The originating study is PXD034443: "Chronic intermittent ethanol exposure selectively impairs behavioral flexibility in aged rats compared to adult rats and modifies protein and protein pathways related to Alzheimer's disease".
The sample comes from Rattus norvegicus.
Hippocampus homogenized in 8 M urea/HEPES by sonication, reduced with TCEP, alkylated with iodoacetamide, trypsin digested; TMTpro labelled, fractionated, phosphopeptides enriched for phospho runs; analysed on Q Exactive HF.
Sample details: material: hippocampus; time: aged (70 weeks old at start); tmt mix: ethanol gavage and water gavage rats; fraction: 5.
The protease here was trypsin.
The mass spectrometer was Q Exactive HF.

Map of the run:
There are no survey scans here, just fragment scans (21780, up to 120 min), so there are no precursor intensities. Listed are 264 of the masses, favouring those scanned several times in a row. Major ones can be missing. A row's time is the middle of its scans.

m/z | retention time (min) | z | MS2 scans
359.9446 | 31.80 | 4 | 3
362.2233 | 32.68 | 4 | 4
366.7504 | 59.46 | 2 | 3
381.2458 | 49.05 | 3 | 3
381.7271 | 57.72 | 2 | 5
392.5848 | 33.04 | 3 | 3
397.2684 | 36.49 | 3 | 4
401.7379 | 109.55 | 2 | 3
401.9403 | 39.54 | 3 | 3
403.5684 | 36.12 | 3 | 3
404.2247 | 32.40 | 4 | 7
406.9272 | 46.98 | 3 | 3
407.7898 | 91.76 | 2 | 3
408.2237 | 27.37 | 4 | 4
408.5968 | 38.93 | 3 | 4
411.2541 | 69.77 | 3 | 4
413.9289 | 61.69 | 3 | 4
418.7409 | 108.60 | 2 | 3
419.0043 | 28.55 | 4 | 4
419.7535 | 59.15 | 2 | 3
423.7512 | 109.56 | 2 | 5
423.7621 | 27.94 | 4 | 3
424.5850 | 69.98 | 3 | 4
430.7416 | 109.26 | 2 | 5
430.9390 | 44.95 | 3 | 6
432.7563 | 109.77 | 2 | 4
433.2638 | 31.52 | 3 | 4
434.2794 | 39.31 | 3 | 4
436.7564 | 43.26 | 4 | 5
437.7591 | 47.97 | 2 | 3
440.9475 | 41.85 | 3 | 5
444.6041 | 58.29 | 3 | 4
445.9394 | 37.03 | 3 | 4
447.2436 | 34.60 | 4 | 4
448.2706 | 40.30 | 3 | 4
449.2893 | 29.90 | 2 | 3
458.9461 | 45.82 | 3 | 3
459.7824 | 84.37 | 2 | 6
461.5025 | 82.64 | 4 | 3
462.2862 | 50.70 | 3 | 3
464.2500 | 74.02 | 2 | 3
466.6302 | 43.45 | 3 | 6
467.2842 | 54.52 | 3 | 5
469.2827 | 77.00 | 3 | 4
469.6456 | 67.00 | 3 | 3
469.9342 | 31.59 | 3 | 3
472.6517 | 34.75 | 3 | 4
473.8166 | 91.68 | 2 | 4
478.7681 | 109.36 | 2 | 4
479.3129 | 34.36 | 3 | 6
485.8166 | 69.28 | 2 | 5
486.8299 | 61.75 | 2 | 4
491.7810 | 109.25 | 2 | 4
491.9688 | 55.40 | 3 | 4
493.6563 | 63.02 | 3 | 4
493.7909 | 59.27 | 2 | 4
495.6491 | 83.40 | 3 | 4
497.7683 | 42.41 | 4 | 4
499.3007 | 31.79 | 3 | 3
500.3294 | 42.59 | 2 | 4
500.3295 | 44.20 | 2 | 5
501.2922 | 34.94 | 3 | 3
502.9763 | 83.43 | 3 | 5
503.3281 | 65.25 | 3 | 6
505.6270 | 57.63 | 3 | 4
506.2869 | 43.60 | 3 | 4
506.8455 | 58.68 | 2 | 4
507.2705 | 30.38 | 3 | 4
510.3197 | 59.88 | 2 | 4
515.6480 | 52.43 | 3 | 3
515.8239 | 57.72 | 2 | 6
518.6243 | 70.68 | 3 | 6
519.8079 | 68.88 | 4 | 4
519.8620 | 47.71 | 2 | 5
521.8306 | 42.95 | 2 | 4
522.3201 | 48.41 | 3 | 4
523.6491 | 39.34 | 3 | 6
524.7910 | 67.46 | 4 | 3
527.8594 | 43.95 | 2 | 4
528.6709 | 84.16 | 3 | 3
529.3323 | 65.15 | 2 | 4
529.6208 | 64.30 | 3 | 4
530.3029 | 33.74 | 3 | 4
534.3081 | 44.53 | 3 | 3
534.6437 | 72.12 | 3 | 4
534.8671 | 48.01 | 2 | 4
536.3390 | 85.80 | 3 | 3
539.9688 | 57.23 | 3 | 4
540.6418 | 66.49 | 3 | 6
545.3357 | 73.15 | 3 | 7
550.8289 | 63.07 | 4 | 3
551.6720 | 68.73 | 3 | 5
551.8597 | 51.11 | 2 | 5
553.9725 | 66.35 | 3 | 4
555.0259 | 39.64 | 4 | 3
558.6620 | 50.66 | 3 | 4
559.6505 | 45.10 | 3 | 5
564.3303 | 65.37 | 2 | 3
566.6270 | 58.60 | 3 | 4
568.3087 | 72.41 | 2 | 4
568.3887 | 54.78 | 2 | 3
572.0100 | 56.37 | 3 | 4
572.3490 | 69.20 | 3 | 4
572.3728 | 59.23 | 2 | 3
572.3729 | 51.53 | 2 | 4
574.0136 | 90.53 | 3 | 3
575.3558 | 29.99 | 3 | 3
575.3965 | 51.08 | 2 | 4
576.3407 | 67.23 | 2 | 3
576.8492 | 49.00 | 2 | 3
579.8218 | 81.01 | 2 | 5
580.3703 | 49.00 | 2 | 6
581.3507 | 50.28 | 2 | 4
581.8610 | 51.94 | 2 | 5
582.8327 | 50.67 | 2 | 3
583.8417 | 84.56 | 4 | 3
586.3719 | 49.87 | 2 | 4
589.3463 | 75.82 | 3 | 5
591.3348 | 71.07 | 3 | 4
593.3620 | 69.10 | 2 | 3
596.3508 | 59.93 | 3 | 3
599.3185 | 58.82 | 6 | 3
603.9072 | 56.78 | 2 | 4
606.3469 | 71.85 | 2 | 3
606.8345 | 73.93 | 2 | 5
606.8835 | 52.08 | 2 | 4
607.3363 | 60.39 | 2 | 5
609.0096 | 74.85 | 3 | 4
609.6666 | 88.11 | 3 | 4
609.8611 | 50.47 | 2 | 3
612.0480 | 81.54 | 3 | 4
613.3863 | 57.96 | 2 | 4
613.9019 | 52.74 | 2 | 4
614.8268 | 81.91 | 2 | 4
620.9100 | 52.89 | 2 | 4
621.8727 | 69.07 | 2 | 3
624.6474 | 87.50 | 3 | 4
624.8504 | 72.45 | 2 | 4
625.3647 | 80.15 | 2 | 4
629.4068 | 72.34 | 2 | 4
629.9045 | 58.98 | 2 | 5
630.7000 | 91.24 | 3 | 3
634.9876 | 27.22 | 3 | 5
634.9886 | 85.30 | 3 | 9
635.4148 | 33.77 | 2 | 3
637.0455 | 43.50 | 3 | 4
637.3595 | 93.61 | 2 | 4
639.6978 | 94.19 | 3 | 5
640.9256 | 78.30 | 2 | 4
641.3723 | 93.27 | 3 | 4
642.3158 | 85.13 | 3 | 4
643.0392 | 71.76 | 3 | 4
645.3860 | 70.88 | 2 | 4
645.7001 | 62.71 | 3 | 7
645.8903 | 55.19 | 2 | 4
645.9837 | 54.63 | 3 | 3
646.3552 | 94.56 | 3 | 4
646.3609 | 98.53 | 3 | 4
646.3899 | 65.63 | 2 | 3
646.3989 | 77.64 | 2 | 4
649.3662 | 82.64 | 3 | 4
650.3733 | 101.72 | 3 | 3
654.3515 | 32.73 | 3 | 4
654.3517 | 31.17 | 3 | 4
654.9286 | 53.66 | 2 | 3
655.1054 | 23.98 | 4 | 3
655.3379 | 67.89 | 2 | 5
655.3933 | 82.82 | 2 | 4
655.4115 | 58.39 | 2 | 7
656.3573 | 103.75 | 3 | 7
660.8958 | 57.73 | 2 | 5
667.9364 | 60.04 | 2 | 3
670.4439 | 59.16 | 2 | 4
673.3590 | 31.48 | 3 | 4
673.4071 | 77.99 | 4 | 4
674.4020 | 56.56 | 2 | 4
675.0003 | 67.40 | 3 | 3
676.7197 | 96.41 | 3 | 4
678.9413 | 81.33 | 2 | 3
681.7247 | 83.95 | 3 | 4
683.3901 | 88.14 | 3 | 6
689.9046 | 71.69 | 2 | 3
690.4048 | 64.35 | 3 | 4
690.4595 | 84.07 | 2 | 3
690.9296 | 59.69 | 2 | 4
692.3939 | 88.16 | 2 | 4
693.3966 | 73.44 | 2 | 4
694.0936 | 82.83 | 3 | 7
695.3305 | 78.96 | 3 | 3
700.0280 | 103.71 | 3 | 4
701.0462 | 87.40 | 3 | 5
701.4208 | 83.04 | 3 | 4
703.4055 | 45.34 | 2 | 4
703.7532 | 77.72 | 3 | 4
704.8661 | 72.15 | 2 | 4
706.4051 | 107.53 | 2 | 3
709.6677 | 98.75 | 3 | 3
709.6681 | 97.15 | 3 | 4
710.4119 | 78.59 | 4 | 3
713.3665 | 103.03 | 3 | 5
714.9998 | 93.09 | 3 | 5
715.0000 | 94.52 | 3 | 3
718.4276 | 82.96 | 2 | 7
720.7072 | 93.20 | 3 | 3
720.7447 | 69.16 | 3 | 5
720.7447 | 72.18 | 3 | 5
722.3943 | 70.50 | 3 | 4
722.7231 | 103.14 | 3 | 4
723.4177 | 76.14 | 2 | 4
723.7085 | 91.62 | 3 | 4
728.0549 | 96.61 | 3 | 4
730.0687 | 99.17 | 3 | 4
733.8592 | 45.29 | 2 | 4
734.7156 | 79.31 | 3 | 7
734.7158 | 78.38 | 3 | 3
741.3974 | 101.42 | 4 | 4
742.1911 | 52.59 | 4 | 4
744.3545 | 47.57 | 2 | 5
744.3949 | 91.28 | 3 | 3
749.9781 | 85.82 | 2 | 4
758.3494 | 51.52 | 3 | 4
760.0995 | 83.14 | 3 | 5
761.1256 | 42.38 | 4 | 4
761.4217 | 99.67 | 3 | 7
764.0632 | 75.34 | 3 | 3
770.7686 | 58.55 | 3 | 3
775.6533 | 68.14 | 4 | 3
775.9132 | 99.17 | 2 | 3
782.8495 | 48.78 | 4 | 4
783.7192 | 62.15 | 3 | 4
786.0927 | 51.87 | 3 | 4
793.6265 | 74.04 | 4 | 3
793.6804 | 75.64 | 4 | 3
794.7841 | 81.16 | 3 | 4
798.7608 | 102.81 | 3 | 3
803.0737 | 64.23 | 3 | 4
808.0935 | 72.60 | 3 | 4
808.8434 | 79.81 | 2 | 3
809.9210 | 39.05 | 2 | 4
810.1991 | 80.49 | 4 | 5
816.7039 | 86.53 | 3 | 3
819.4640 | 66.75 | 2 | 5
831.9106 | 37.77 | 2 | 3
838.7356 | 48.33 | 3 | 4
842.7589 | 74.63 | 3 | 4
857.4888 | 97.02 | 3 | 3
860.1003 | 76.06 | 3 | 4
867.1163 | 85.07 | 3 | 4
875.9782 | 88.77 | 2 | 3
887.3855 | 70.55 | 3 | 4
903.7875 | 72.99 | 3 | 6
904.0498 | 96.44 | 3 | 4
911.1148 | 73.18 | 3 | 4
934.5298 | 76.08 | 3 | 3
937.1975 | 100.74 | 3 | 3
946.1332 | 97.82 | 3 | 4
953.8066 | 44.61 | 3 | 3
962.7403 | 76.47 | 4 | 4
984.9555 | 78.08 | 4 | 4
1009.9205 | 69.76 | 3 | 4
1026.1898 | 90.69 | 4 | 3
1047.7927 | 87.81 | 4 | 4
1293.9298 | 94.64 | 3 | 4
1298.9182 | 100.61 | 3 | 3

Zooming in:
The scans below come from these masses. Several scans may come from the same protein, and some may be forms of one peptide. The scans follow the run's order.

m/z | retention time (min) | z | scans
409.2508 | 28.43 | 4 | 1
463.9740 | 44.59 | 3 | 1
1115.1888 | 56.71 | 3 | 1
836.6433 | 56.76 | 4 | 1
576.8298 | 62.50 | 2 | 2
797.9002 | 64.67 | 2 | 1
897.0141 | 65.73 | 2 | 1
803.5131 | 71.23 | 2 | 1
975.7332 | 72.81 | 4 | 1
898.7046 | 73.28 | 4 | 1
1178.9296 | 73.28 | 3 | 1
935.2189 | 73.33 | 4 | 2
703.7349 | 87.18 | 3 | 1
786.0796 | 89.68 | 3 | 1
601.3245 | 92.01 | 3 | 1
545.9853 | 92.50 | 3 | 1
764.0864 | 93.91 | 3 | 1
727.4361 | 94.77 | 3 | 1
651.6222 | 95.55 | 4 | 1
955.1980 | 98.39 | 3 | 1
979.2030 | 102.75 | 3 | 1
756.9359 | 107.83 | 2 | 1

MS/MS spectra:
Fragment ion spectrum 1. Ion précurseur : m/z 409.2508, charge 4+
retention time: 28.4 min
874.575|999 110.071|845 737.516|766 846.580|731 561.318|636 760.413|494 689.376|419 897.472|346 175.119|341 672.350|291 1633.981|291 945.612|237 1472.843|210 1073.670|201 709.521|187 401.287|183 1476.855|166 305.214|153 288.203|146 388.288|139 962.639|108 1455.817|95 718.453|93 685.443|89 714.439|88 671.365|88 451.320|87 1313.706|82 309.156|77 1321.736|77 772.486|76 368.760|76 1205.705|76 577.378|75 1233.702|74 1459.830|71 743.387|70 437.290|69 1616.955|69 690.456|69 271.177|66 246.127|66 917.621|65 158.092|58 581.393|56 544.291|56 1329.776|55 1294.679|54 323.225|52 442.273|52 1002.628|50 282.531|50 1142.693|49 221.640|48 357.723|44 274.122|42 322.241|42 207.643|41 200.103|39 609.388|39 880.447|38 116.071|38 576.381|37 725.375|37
Peak assignments: Imm-H 110.071 | y1-NH3 158.092 | y1 175.119 | internal AQ 200.103 | internal C[+57.0215]L-CO 246.127 | y2-NH3 271.177 | internal C[+57.0215]L 274.122 | y2 288.203 | whole tag 305.214 | y3 401.287 | y4-NH3 544.291 | y4 561.318 | y5-NH3 672.350 | y5 689.376 | a1 709.521 | b1 737.516 | y6-NH3 743.387 | y6 760.413 | a2 846.580 | b2 874.575 | y7-NH3 880.447 | y7 897.472 | a3 917.621 | b3 945.612 | b4 1073.670 | a5 1205.705 | b5 1233.702 | prec 1633.981
Rank 1: [+304.2071]-K[+304.2071]HAQC[+57.0215]LLR
Assignment confidence: firm, 99%
Source protein: Dual E2 ubiquitin-conjugating enzyme/E3 ubiquitin-protein ligase BIRC6 (Birc6, A0A0G2JZ53)

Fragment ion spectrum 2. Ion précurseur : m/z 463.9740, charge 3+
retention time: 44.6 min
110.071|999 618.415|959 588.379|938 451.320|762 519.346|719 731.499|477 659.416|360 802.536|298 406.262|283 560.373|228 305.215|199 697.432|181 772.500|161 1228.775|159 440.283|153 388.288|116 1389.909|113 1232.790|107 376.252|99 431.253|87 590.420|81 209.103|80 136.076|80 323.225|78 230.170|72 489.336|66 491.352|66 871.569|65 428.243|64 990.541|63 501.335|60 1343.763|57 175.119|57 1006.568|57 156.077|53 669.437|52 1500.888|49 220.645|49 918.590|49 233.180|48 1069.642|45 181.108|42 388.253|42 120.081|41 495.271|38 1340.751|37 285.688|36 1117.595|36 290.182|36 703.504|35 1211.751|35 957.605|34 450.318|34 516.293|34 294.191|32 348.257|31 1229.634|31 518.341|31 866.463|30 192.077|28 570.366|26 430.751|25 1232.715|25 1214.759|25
Peak assignments: Imm-H 110.071 | whole tag 305.215 | b1 406.262 | y1 451.320 | a2 491.352 | b2-H2O 501.335 | b2 519.346 | y2-H2O 570.366 | y2 588.379 | a3 590.420 | b3 618.415 | y4 772.500 | b5 802.536 | y5 871.569 | prec 1389.909
Rank 1: [+304.2071]-TIVALHK[+304.2071]
Assignment confidence: fair, 70%
Next best: none of these (speculative, 30%)

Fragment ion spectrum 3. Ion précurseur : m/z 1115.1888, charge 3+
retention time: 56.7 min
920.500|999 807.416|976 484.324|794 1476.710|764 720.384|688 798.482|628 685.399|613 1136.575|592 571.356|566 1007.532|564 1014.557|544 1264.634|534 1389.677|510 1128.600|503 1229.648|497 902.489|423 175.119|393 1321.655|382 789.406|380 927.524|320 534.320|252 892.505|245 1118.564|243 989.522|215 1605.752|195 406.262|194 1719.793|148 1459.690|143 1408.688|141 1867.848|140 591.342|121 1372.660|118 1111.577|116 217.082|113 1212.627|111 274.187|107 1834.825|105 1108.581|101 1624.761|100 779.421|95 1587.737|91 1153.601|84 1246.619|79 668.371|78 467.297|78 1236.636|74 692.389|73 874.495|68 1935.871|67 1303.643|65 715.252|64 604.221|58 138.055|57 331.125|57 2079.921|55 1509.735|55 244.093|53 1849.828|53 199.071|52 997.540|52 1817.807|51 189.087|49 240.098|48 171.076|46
Peak assignments: internal ST-H2O 171.076 | y1 175.119 | internal ST 189.087 | internal ES-H2O 199.071 | internal ES 217.082 | internal NE 244.093 | y2 274.187 | internal TDN 331.125 | b1 406.262 | y4-NH3 467.297 | y4 484.324 | b2 534.320 | y5 571.356 | b3 591.342 | y6-NH3 668.371 | y6 685.399 | a4 692.389 | b4 720.384 | a5 779.421 | b5-H2O 789.406 | y7 798.482 | b5 807.416 | a6 892.505 | b6-H2O 902.489 | b6 920.500 | y8 927.524 | b7-H2O 989.522 | y9-NH3 997.540 | b7 1007.532 | y9 1014.557 | a8 1108.581 | y10-NH3 1111.577 | b8-H2O 1118.564 | y10 1128.600 | b8 1136.575 | y11-NH3 1212.627 | y11 1229.648 | a9 1236.636 | b9-H2O 1246.619 | b9 1264.634 | b10-H2O 1303.643 | b10 1321.655 | y12-NH3 1372.660 | y12 1389.677 | b11 1408.688 | y13-NH3 1459.690 | y13 1476.710 | b12 1509.735 | y14-H2O 1587.737 | y14 1605.752 | b13 1624.761 | y15 1719.793 | y16-NH3 1817.807 | y16 1834.825 | b15-H2O 1849.828 | b15 1867.848 | y17 1935.871 | y19 2079.921
Rank 1: [+304.2071]-TQGESISEQGSTDNESC[+57.0215]TNSELNSPLVR
Assignment confidence: firm, 99%
Source protein: Dual E2 ubiquitin-conjugating enzyme/E3 ubiquitin-protein ligase BIRC6 (Birc6, A0A0G2JZ53)

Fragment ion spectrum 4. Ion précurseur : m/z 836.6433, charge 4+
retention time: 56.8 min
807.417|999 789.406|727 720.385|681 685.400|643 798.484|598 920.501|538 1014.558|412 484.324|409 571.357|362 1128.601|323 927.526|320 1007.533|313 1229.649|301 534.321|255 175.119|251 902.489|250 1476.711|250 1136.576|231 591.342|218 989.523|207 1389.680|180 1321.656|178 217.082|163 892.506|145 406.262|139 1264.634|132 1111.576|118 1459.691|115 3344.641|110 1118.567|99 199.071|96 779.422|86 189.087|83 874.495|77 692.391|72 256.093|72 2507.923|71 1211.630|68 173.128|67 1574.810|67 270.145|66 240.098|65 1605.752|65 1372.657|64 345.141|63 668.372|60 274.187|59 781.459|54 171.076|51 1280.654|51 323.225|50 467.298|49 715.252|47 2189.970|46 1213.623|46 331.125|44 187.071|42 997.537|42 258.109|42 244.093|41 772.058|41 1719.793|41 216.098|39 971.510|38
Same neutral mass as scan 3, at another charge and at about the same time. Shared peaks include scan 3's y8, y9, y10, y11, y12, y13, y14 and y15.
Peak assignments: internal ST-H2O 171.076 | y1 175.119 | internal GE 187.071 | internal ST 189.087 | internal ES-H2O 199.071 | internal TN 216.098 | internal ES 217.082 | internal EQ-H2O 240.098 | internal NE 244.093 | internal EQ 258.109 | y2 274.187 | internal TDN 331.125 | internal SEQ 345.141 | b1 406.262 | y4-NH3 467.298 | y4 484.324 | b2 534.321 | y5 571.357 | b3 591.342 | y6-NH3 668.372 | y6 685.400 | a4 692.391 | b4 720.385 | a5 779.422 | y7-NH3 781.459 | b5-H2O 789.406 | y7 798.484 | b5 807.417 | a6 892.506 | b6-H2O 902.489 | b6 920.501 | y8 927.526 | b7-H2O 989.523 | y9-NH3 997.537 | b7 1007.533 | y9 1014.558 | y10-NH3 1111.576 | b8-H2O 1118.567 | y10 1128.601 | b8 1136.576 | y11-H2O 1211.630 | y11 1229.649 | b9 1264.634 | b10 1321.656 | y12-NH3 1372.657 | y12 1389.680 | y13-NH3 1459.691 | y13 1476.711 | y14 1605.752 | y15 1719.793 | y20-H2O 2189.970
Rank 1: [+304.2071]-TQGESISEQGSTDNESC[+57.0215]TNSELNSPLVR
Assignment confidence: firm, 99%
Source protein: Dual E2 ubiquitin-conjugating enzyme/E3 ubiquitin-protein ligase BIRC6 (Birc6, A0A0G2JZ53)

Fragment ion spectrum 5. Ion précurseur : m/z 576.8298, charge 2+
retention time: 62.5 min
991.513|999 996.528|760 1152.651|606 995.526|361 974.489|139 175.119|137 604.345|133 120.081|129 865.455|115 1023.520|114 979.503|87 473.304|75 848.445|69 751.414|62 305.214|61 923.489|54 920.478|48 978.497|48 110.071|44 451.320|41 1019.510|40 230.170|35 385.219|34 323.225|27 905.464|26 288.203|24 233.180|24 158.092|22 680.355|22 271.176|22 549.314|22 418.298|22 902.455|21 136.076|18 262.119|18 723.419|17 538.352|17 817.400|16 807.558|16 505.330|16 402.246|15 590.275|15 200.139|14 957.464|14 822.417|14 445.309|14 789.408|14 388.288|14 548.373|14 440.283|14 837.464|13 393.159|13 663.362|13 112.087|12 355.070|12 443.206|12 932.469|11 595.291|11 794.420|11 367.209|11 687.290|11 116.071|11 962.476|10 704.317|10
Peak assignments: Imm-R-NH3 112.087 | Imm-F 120.081 | y1-NH3 158.092 | y1 175.119 | y2-NH3 271.176 | y2 288.203 | whole tag 305.214 | y3-NH3 385.219 | y3 402.246 | a2 445.309 | b2 473.304 | y4 549.314 | b3 604.345 | y5 680.355 | a4 723.419 | b4 751.414 | a5 837.464 | b5 865.455 | prec 1152.651
Rank 1: [+304.2071]-PAMFNIR
Assignment confidence: firm, 98%
Source protein: Small ribosomal subunit protein eS1 (Rps3a, P49242)

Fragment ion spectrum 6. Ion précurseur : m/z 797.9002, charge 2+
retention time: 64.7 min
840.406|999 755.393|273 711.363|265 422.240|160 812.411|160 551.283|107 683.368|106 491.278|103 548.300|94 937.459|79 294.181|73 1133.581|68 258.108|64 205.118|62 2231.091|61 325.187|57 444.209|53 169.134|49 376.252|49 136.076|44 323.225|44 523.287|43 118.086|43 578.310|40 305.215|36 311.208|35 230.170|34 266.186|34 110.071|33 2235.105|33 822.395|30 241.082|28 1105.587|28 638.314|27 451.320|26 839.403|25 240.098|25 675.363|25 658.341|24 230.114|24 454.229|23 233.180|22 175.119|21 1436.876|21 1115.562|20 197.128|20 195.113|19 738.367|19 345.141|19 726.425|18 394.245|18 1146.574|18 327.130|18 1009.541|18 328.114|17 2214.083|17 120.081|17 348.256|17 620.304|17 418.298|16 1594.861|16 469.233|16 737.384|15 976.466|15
Peak assignments: y1 118.086 | Imm-Y 136.076 | internal PV-CO 169.134 | internal PP 195.113 | internal PV 197.128 | y2 205.118 | internal QE-CO 230.114 | internal QE-H2O 240.098 | internal QE 258.108 | internal PPV 294.181 | whole tag 305.215 | internal PVQ 325.187 | internal QES-H2O 327.130 | internal QES 345.141 | a1 348.256 | b1 376.252 | internal PPVQ 422.240 | y4-H2O 444.209 | internal PVQE 454.229 | b2 491.278 | b3 548.300 | internal PPVQE 551.283 | internal PPVQES 638.314 | y6 658.341 | a4 683.368 | b4 711.363 | y7-H2O 737.384 | y7-NH3 738.367 | y7 755.393 | a5 812.411 | b5-H2O 822.395 | b5 840.406 | b6 937.459 | a8 1105.587 | b8-H2O 1115.562 | b8 1133.581
Rank 1: [+304.2071]-ADGYEPPVQESV
Assignment confidence: firm, 99%
Source protein: Small ribosomal subunit protein eS1 (Rps3a, P49242)

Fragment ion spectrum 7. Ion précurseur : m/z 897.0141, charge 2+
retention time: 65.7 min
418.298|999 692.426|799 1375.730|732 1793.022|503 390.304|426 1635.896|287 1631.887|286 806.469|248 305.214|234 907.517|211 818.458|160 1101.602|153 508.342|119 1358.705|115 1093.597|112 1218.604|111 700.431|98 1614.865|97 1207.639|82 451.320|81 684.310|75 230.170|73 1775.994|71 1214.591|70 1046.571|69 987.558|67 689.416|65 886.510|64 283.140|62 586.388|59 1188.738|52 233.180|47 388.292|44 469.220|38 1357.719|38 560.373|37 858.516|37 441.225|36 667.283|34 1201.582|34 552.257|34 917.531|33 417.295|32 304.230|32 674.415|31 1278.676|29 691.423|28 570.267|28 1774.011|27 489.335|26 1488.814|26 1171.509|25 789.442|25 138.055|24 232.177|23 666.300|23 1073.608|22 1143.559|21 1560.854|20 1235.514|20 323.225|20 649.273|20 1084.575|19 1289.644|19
Peak assignments: internal PAN 283.140 | whole tag 305.214 | a1 390.304 | b1 418.298 | y1 451.320 | internal PANW 469.220 | y2 508.342 | internal PANWT 570.267 | b3 586.388 | y4-H2O 674.415 | internal PANWTN 684.310 | y4 692.426 | b4 700.431 | y5-NH3 789.442 | y5 806.469 | a5 858.516 | b5 886.510 | y6 907.517 | b6 987.558 | a7 1073.608 | b7-NH3 1084.575 | y7 1093.597 | b7 1101.602 | y8 1207.639 | y9 1278.676 | y10-H2O 1357.719 | y10-NH3 1358.705 | y10 1375.730 | prec 1793.022
Rank 1: [+304.2071]-IPANWTNPSGK[+304.2071]
Assignment confidence: firm, 99%
Source protein: Tripeptidyl-peptidase 2 (Tpp2, Q64560)

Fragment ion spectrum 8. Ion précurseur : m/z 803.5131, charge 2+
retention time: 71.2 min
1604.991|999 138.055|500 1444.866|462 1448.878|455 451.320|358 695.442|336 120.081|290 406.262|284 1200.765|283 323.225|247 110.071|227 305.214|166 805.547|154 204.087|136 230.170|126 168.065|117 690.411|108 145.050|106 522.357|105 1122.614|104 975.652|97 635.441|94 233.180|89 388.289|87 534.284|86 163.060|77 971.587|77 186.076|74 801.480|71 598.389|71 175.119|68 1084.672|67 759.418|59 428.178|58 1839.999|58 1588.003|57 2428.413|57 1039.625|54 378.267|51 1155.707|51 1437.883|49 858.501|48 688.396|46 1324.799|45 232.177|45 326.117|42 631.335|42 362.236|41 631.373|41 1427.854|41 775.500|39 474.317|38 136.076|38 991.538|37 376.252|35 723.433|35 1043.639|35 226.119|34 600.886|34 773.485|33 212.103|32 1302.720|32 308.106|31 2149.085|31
Peak assignments: whole tag 305.214 | a1 378.267 | b1 406.262 | y1 451.320 | y2 522.357 | y9++ 600.886 | b3 631.373 | y3 635.441 | b4 688.396 | a5 773.485 | b5 801.480 | y5 805.547 | b6 858.501 | b7 971.587 | y7 975.652 | b8 1084.672 | b9 1155.707 | y9 1200.765
Rank 1: [+304.2071]-TPQGIGLLAK[+304.2071]
Assignment confidence: firm, 99%
Source protein: Potassium voltage-gated channel subfamily KQT member 3 (Kcnq3, O88944)

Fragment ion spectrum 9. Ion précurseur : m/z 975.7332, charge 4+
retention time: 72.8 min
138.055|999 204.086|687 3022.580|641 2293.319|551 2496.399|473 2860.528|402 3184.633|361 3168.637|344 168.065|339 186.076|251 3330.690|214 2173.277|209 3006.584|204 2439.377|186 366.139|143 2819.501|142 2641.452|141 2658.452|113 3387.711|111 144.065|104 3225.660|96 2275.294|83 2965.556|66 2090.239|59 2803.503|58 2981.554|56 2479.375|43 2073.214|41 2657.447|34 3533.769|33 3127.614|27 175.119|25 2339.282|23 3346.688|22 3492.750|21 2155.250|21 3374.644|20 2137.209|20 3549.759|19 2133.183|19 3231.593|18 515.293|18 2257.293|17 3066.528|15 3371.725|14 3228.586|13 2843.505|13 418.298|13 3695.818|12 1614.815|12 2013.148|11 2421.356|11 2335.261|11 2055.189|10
Peak assignments: none
Rank 1: no peptide assigned

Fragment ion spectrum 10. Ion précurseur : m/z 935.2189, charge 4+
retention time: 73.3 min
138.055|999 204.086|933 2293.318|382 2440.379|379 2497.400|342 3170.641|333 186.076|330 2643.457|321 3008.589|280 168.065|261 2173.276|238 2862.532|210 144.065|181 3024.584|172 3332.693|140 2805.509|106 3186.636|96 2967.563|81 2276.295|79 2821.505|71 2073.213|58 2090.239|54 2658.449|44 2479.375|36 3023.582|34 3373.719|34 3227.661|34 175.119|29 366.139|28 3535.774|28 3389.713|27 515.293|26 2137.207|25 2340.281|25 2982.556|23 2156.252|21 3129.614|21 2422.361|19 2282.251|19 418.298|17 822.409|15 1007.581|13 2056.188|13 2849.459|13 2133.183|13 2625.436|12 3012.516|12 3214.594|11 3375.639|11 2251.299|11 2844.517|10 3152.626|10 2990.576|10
Peak assignments: none
Rank 1: no peptide assigned

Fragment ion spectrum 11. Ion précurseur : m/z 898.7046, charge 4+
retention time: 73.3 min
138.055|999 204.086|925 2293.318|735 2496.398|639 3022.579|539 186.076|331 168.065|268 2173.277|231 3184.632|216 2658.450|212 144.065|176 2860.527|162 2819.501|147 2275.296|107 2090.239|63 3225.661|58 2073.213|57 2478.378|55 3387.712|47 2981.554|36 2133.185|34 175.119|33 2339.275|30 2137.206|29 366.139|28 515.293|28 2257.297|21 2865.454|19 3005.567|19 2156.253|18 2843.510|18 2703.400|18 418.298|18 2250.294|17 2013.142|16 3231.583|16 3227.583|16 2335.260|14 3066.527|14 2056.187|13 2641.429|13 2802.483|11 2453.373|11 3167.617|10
Peak assignments: none
Rank 1: no peptide assigned

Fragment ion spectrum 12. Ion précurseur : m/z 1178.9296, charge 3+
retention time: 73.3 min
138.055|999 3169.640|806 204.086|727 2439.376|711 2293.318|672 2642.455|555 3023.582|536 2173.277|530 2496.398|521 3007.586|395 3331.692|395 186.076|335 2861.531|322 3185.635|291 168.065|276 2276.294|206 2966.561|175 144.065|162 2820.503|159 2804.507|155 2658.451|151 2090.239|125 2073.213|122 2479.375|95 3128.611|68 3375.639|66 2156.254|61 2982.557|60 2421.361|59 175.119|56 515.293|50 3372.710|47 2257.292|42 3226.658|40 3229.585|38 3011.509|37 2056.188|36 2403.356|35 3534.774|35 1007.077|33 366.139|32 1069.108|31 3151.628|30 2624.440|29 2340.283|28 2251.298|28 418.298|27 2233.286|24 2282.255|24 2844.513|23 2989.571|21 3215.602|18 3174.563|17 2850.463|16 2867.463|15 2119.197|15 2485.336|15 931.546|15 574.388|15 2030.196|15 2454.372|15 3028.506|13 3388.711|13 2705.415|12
Peak assignments: oxonium HexNAc fragment 138.055 | oxonium HexNAc fragment 144.065 | oxonium HexNAc-2H2O 168.065 | y1 175.119 | oxonium HexNAc-H2O 186.076 | oxonium HexNAc 204.086 | oxonium HexHexNAc 366.139 | b1 418.298 | y5 515.293 | b3 574.388 | y8 931.546 | Y0 2090.239 | Y1 2293.318 | Y1+Fuc 2439.376 | Y2 2496.398 | Y2+Fuc 2642.455 | Y3 2658.451 | Y4 2820.503 | Y5 2982.557 | prec 3534.774
Rank 1: [+304.2071]-LGVTN[+1444.5339]ASLVLFRPGSVR
Assignment confidence: good, 90%
Source protein: Limbic system-associated membrane protein (Lsamp, Q62813)

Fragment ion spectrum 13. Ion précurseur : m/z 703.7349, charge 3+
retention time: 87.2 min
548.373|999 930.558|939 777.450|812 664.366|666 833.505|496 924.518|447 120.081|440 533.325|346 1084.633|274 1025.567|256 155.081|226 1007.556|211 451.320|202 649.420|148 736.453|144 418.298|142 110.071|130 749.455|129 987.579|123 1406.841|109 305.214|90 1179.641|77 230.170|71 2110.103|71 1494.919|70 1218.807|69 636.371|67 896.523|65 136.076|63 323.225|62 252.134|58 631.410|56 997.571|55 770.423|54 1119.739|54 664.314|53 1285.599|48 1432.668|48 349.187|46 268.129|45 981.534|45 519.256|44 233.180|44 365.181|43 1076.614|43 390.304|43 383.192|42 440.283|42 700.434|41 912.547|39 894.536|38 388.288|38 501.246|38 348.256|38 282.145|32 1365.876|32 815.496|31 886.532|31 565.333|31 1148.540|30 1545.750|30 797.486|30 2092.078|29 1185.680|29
Peak assignments: Imm-F 120.081 | internal PG 155.081 | internal PGP 252.134 | internal PPS 282.145 | whole tag 305.214 | internal PGPP 349.187 | internal PPST 383.192 | a1 390.304 | b1 418.298 | y1 451.320 | b2 533.325 | y2 548.373 | y3-H2O 631.410 | a3 636.371 | y3 649.420 | b3 664.366 | y4 736.453 | a4 749.455 | b4 777.450 | y5-H2O 815.496 | y5 833.505 | a5 896.523 | y6-H2O 912.547 | b5 924.518 | y6 930.558 | y7 987.579 | a6 997.571 | b6-H2O 1007.556 | b6 1025.567 | y8 1084.633 | b8 1179.641 | y9 1185.680
Rank 1: [+304.2071]-IDMIFTPGPPSTPK[+304.2071]
Assignment confidence: firm, 99%
Source protein: Potassium voltage-gated channel subfamily KQT member 3 (Kcnq3, O88944)

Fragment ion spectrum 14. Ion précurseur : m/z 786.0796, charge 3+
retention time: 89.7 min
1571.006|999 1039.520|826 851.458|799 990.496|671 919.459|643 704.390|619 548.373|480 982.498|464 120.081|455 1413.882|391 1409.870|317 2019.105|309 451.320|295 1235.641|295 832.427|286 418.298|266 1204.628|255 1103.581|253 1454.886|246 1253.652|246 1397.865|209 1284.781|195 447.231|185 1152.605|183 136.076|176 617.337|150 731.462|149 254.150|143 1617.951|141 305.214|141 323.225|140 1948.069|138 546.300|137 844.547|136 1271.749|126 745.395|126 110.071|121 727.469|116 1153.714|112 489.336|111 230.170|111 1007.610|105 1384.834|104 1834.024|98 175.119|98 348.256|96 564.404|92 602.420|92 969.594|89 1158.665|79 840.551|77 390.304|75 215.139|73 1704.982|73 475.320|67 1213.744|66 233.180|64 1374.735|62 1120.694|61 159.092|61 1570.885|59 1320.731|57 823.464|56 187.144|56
Peak assignments: Imm-F 120.081 | y1 175.119 | internal LT-CO 187.144 | internal LT 215.139 | whole tag 305.214 | a1 390.304 | b1 418.298 | y4 447.231 | b2 475.320 | y5 546.300 | y6 617.337 | b4 704.390 | y7 745.395 | a5 823.464 | y8 832.427 | b5 851.458 | y9 919.459 | b6 982.498 | y10 990.496 | b7 1039.520 | y11 1103.581 | b8 1152.605 | y12 1204.628 | b9-H2O 1235.641 | b9 1253.652 | y14 1374.735
Rank 1: [+304.2071]-LGNDFMGLTLASSQAVSNAR
Assignment confidence: firm, 99%
Source protein: Glyoxalase domain-containing protein 4 (Glod4, Q5I0D1)
Apparently also in the isolation window: [+304.2071]-IAIEIYLK[+304.2071] [z=2] - y1 451.320 | b2 489.336 | y2 564.404 | b3 602.420 | y3 727.469 | b4 731.462 | y4 840.551 | b5 844.547 | y5 969.594 | b6 1007.610 | b7 1120.694 | y7 1153.714

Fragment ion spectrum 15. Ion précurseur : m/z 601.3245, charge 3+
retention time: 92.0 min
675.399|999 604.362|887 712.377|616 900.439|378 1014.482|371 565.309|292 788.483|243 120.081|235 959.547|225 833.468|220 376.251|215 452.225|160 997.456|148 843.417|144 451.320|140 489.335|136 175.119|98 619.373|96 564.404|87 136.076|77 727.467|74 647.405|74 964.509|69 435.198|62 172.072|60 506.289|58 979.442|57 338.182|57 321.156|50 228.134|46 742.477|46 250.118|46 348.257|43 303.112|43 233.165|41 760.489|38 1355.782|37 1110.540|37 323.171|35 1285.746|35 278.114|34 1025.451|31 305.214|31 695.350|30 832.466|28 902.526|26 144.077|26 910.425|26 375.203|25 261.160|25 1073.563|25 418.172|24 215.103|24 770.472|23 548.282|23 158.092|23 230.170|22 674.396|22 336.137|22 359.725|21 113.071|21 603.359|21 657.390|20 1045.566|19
Peak assignments: Imm-F 120.081 | Imm-Y 136.076 | internal NG-CO 144.077 | y1-NH3 158.092 | internal NG 172.072 | y1 175.119 | internal LN 228.134 | internal FL-CO 233.165 | internal NY-CO 250.118 | internal FL 261.160 | internal NY 278.114 | internal NGM 303.112 | whole tag 305.214 | y2-NH3 321.156 | internal GMF 336.137 | y2 338.182 | a1 348.257 | internal FLN 375.203 | b1 376.251 | y3-NH3 435.198 | y3 452.225 | b2 489.335 | y4-NH3 548.282 | y4 565.309 | b3 604.362 | a4 647.405 | b4-H2O 657.390 | b4 675.399 | y5-NH3 695.350 | y5 712.377 | a5 760.489 | b5-H2O 770.472 | b5 788.483 | y6 843.417 | y7 900.439 | b6 902.526 | b7 959.547 | y8-NH3 997.456 | y8 1014.482 | b8-NH3 1073.563 | y9-NH3 1110.540
Rank 1: [+304.2071]-AIDALNGMFLNYR
Assignment confidence: firm, 99%
Source protein: Poly(A) binding protein, cytoplasmic 1-like 2A (Pabpc1l2b, A0A8I5ZSJ2)

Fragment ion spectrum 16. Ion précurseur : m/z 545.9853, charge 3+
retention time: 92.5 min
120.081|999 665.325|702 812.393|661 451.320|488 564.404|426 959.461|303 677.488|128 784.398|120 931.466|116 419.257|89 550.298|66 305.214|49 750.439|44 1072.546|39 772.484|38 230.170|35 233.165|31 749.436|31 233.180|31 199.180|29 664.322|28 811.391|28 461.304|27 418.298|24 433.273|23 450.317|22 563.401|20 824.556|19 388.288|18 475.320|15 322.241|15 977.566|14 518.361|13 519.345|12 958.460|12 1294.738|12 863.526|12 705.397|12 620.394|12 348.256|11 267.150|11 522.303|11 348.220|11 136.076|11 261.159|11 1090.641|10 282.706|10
Peak assignments: Imm-F 120.081 | internal FL-CO 233.165 | internal FL 261.159 | y2++ 282.706 | whole tag 305.214 | b1 419.257 | y1 451.320 | a2 522.303 | b2 550.298 | y2 564.404 | b3 665.325 | y3 677.488 | a4 784.398 | b4 812.393 | y4 824.556 | a5 931.466 | b5 959.461 | b6 1072.546
Rank 1: [+304.2071]-NMDFFLLK[+304.2071]
Assignment confidence: firm, 99%
Source protein: A-type potassium channel modulatory protein DPP6 (Dpp6, P46101)

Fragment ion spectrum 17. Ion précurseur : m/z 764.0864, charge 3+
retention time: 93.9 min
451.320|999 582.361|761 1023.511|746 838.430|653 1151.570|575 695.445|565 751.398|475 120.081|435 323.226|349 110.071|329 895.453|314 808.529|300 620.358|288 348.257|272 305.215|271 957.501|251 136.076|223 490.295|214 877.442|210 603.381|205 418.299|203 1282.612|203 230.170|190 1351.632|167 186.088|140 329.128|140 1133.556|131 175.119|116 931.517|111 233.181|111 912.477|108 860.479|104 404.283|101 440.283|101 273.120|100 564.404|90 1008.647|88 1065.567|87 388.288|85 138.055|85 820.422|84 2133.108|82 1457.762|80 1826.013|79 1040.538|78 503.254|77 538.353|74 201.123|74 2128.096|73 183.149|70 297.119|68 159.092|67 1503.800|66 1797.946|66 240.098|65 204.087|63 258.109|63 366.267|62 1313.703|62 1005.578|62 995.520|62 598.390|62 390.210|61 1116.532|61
Peak assignments: internal GQ 186.088 | internal SL 201.123 | internal SGQ 273.120 | whole tag 305.215 | b1 418.299 | y1 451.320 | y2 582.361 | b3 620.358 | y3 695.445 | b4 751.398 | y4 808.529 | b5-H2O 820.422 | b5 838.430 | b6-H2O 877.442 | b6 895.453 | a7 995.520 | y6 1008.647 | b7 1023.511 | b8-H2O 1133.556 | b8 1151.570 | b9 1282.612 | b10-H2O 1351.632
Rank 1: [+304.2071]-LSDMSGQQMSLLLMK[+304.2071]
Assignment confidence: firm, 99%
Source protein: Focadhesin (Focad, F1LU27)

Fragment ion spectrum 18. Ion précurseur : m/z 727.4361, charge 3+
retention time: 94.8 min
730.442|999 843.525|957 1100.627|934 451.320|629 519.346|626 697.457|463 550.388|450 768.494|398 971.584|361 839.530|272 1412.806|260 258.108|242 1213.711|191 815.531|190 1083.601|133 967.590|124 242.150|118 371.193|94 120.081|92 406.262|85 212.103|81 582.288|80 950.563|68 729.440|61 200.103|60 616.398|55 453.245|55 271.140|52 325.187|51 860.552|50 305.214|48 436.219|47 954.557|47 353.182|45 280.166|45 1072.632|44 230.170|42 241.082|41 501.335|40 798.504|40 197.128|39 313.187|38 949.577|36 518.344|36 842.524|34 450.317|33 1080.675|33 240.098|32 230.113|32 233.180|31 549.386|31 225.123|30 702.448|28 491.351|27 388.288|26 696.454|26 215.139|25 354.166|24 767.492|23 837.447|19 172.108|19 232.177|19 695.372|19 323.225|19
Peak assignments: Imm-F 120.081 | internal QA-CO 172.108 | internal QA 200.103 | internal PN 212.103 | internal QE-CO 230.113 | internal QE-H2O 240.098 | internal IQ 242.150 | internal QE 258.108 | internal QAA 271.140 | whole tag 305.214 | internal IQA 313.187 | internal LPN 325.187 | internal IQE-H2O 353.182 | internal IQE 371.193 | b1 406.262 | y1 451.320 | internal PNIQ 453.245 | a2 491.351 | b2-H2O 501.335 | b2 519.346 | y2 550.388 | internal PNIQE 582.288 | b3 616.398 | internal PNIQEI 695.372 | y3 697.457 | a4 702.448 | b4 730.442 | y4 768.494 | a5 815.531 | y5 839.530 | b5 843.525 | y6-NH3 950.563 | b6-NH3 954.557 | y6 967.590 | b6 971.584 | a7 1072.632 | y7 1080.675 | b7-NH3 1083.601 | b7 1100.627 | b8 1213.711 | b10 1412.806
Rank 1: [+304.2071]-TLPNIQEIQAAFVK[+304.2071]
Assignment confidence: firm, 99%
Source protein: Myotubularin related protein 10 (Mtmr10, G3V810)

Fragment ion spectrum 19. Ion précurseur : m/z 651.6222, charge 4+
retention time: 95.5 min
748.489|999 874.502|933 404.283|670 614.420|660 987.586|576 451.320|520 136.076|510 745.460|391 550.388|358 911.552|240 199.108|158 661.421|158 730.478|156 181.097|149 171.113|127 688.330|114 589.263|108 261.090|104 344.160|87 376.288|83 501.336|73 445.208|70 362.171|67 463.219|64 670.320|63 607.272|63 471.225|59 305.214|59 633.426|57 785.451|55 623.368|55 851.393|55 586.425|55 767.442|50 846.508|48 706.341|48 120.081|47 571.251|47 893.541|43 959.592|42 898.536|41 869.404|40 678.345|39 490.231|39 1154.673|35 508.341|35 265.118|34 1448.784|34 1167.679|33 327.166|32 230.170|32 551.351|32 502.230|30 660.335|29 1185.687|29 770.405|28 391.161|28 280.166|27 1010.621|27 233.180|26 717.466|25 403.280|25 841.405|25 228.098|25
Peak assignments: Imm-Y 136.076 | internal PT-CO 171.113 | internal PT-H2O 181.097 | internal PT 199.108 | internal ME 261.090 | internal TY 265.118 | whole tag 305.214 | internal PTY-H2O 344.160 | internal PTY 362.171 | a1 376.288 | b1 404.283 | y1 451.320 | internal PTYT 463.219 | internal PLME 471.225 | b2 501.336 | y2 550.388 | a3 586.425 | internal PTYTGS 607.272 | b3 614.420 | y3-H2O 633.426 | a4 717.466 | y4-H2O 730.478 | b4 745.460 | y4 748.489 | a5 846.508 | b5 874.502 | y5-H2O 893.541 | y5 911.552 | a6 959.592 | b6 987.586 | y6 1010.621 | y8 1154.673 | b8-H2O 1167.679 | b8 1185.687
Rank 1: [+304.2071]-VPLMELPTYTGSVYPTVK[+304.2071]
Assignment confidence: firm, 99%
Source protein: A-type potassium channel modulatory protein DPP6 (Dpp6, P46101)

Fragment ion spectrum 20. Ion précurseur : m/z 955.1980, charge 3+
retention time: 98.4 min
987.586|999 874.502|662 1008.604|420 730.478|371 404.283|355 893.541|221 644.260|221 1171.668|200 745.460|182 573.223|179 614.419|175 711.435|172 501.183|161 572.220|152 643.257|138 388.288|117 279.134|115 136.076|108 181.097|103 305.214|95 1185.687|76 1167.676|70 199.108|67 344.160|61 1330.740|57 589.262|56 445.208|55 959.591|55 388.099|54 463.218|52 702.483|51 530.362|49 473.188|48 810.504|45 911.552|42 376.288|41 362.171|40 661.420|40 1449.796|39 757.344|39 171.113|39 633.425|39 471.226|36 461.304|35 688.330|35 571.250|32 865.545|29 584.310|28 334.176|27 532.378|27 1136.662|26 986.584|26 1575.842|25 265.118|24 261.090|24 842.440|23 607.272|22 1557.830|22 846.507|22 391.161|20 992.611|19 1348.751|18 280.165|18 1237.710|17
Against scan 19, the neutral mass is about 260.11 Da heavier. Recurring here: that scan's b1, b3, b4, b5, b6 and b8. Shifted by that mass: that scan's y1 to 711.435 (y3 here), y2 to 810.504 (y4 here), y4 to 1008.604 (y6 here), y5 to 1171.668 (y7 here).
Peak assignments: Imm-Y 136.076 | internal PT-CO 171.113 | internal PT-H2O 181.097 | internal PT 199.108 | internal ME 261.090 | internal TY 265.118 | y2 279.134 | whole tag 305.214 | internal PTY-H2O 344.160 | internal PTY 362.171 | a1 376.288 | b1 404.283 | internal PTYT 463.218 | internal PLME 471.226 | internal K[+304.2071]P 530.362 | internal VK[+304.2071] 532.378 | internal PLMEL 584.310 | internal PTYTGS 607.272 | b3 614.419 | internal TVK[+304.2071] 633.425 | y3 711.435 | internal PTVK[+304.2071] 730.478 | b4 745.460 | y4 810.504 | a5 846.507 | b5 874.502 | y5-H2O 893.541 | y5 911.552 | a6 959.591 | b6 987.586 | y6 1008.604 | b8-H2O 1167.676 | y7 1171.668 | b8 1185.687 | b9-H2O 1330.740 | b9 1348.751 | b10 1449.796 | b12-H2O 1575.842
Rank 1: [+304.2071]-VPLMELPTYTGSVYPTVK[+304.2071]PY
Assignment confidence: firm, 99%
Source protein: A-type potassium channel modulatory protein DPP6 (Dpp6, P46101)

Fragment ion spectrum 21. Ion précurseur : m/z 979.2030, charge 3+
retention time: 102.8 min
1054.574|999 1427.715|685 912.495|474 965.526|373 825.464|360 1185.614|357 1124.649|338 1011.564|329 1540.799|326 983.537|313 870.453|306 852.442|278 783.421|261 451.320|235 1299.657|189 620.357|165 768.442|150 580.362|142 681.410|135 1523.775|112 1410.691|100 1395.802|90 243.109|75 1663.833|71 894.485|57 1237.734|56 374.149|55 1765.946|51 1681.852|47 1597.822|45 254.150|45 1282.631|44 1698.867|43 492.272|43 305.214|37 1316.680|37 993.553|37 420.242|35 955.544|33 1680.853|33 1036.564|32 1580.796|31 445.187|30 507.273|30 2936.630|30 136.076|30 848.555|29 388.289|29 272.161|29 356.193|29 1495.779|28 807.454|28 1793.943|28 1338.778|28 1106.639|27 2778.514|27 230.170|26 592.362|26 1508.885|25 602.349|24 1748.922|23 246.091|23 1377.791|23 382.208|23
Peak assignments: Imm-Y 136.076 | internal NQ 243.109 | internal MN 246.091 | internal SLA-H2O 254.150 | internal SLA 272.161 | whole tag 305.214 | internal NQL 356.193 | internal MNQ 374.149 | b1 420.242 | internal AMNQ 445.187 | y1 451.320 | b2 507.273 | y2 580.362 | a3 592.362 | b3-H2O 602.349 | b3 620.357 | y3 681.410 | y4 768.442 | b4 783.421 | y5-H2O 807.454 | y5 825.464 | b5-H2O 852.442 | b5 870.453 | y6-H2O 894.485 | y6 912.495 | a6 955.544 | b6-H2O 965.526 | b6 983.537 | y7-H2O 993.553 | y7 1011.564 | b7-H2O 1036.564 | b7 1054.574 | y8-H2O 1106.639 | y8 1124.649 | b8 1185.614 | y9 1237.734 | b9-NH3 1282.631 | b9 1299.657 | y10 1338.778 | y11-H2O 1377.791 | y11 1395.802 | b10-NH3 1410.691 | b10 1427.715 | y12 1508.885 | b11-NH3 1523.775 | b11 1540.799 | b12-NH3 1580.796 | b12 1597.822 | b13-H2O 1680.853 | b13-NH3 1681.852 | b13 1698.867 | b14-H2O 1793.943
Rank 1: [+304.2071]-DSIYSLAMNQLGTIIVSGSTEK[+304.2071]
Assignment confidence: firm, 99%
Source protein: WD repeat-containing protein 48 (Wdr48, A6I3Y0)

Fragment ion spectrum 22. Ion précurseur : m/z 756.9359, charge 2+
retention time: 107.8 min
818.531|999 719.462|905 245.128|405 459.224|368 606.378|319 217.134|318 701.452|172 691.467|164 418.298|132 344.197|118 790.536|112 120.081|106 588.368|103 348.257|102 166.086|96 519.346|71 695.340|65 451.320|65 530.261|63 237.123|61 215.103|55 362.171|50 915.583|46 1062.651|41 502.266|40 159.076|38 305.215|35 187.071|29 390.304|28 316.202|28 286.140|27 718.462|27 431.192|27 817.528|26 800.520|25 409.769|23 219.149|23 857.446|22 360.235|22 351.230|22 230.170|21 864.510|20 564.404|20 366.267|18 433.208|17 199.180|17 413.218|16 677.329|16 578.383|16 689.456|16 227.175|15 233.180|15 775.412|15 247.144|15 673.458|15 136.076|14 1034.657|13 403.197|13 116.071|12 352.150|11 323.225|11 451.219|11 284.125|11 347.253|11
Peak assignments: Imm-F 120.081 | internal DA-CO 159.076 | y1 166.086 | internal DA 187.071 | internal VD 215.103 | internal PF-CO 217.134 | internal FV-CO 219.149 | y2 237.123 | internal PF 245.128 | internal FV 247.144 | internal VDA 286.140 | whole tag 305.215 | internal VPF 344.197 | y3 352.150 | internal FVD 362.171 | a1 390.304 | b1 418.298 | y4-H2O 433.208 | y4 451.219 | internal PFVD 459.224 | b2 519.346 | internal PFVDA 530.261 | a3 578.383 | b3-H2O 588.368 | b3 606.378 | y6-H2O 677.329 | a4 691.467 | y6 695.340 | b4-H2O 701.452 | b4 719.462 | a5 790.536 | b5-H2O 800.520 | b5 818.531 | b6 915.583 | a7 1034.657 | b7 1062.651
Rank 1: [+304.2071]-LTSLVPFVDAF
Assignment confidence: firm, 99%
Source protein: Eukaryotic translation initiation factor 3 subunit A (Eif3a, Q1JU68)

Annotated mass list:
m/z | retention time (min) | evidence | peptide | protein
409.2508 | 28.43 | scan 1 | [+304.2071]-K[+304.2071]HAQC[+57.0215]LLR | Birc6
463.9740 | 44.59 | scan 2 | [+304.2071]-TIVALHK[+304.2071] (uncertain) | -
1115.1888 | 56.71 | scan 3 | [+304.2071]-TQGESISEQGSTDNESC[+57.0215]TNSELNSPLVR | Birc6
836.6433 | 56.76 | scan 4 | [+304.2071]-TQGESISEQGSTDNESC[+57.0215]TNSELNSPLVR | Birc6
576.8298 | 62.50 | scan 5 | [+304.2071]-PAMFNIR | Rps3a
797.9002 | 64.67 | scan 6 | [+304.2071]-ADGYEPPVQESV | Rps3a
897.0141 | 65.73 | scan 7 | [+304.2071]-IPANWTNPSGK[+304.2071] | Tpp2
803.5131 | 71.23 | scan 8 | [+304.2071]-TPQGIGLLAK[+304.2071] | Kcnq3
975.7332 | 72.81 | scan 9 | unassigned | -
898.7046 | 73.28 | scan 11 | unassigned | -
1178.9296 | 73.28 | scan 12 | [+304.2071]-LGVTN[+1444.5339]ASLVLFRPGSVR | Lsamp
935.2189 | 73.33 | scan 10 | unassigned | -
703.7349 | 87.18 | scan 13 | [+304.2071]-IDMIFTPGPPSTPK[+304.2071] | Kcnq3
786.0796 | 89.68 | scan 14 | [+304.2071]-LGNDFMGLTLASSQAVSNAR | Glod4
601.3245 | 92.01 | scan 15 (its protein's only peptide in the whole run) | [+304.2071]-AIDALNGMFLNYR | Pabpc1l2b (rests on one peptide)
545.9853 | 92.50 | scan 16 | [+304.2071]-NMDFFLLK[+304.2071] | Dpp6
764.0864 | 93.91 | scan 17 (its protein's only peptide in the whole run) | [+304.2071]-LSDMSGQQMSLLLMK[+304.2071] | Focad (rests on one peptide)
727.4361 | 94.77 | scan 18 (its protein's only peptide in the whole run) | [+304.2071]-TLPNIQEIQAAFVK[+304.2071] | Mtmr10 (rests on one peptide)
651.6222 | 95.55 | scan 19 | [+304.2071]-VPLMELPTYTGSVYPTVK[+304.2071] | Dpp6
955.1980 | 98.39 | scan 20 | [+304.2071]-VPLMELPTYTGSVYPTVK[+304.2071]PY | Dpp6
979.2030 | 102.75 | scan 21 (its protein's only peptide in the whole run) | [+304.2071]-DSIYSLAMNQLGTIIVSGSTEK[+304.2071] | Wdr48 (rests on one peptide)
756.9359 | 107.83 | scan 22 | [+304.2071]-LTSLVPFVDAF | Eif3a

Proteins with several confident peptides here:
- Scans 1, 3 and 4: 2 peptides of Dual E2 ubiquitin-conjugating enzyme/E3 ubiquitin-protein ligase BIRC6 (Birc6, A0A0G2JZ53). These scans cover residues 657-684 and 4270-4277 of its 4949 residues.
- Scans 5 and 6: 2 peptides of Small ribosomal subunit protein eS1 (Rps3a, P49242). These scans cover residues 36-42 and 253-264 of its 264 residues.
- Scans 8 and 13: 2 peptides of Potassium voltage-gated channel subfamily KQT member 3 (Kcnq3, O88944). These scans cover residues 82-91 and 569-582 of its 873 residues.
- Scans 16, 19 and 20: 3 peptides of A-type potassium channel modulatory protein DPP6 (Dpp6, P46101). These scans cover residues 317-336 and 540-547 of its 859 residues.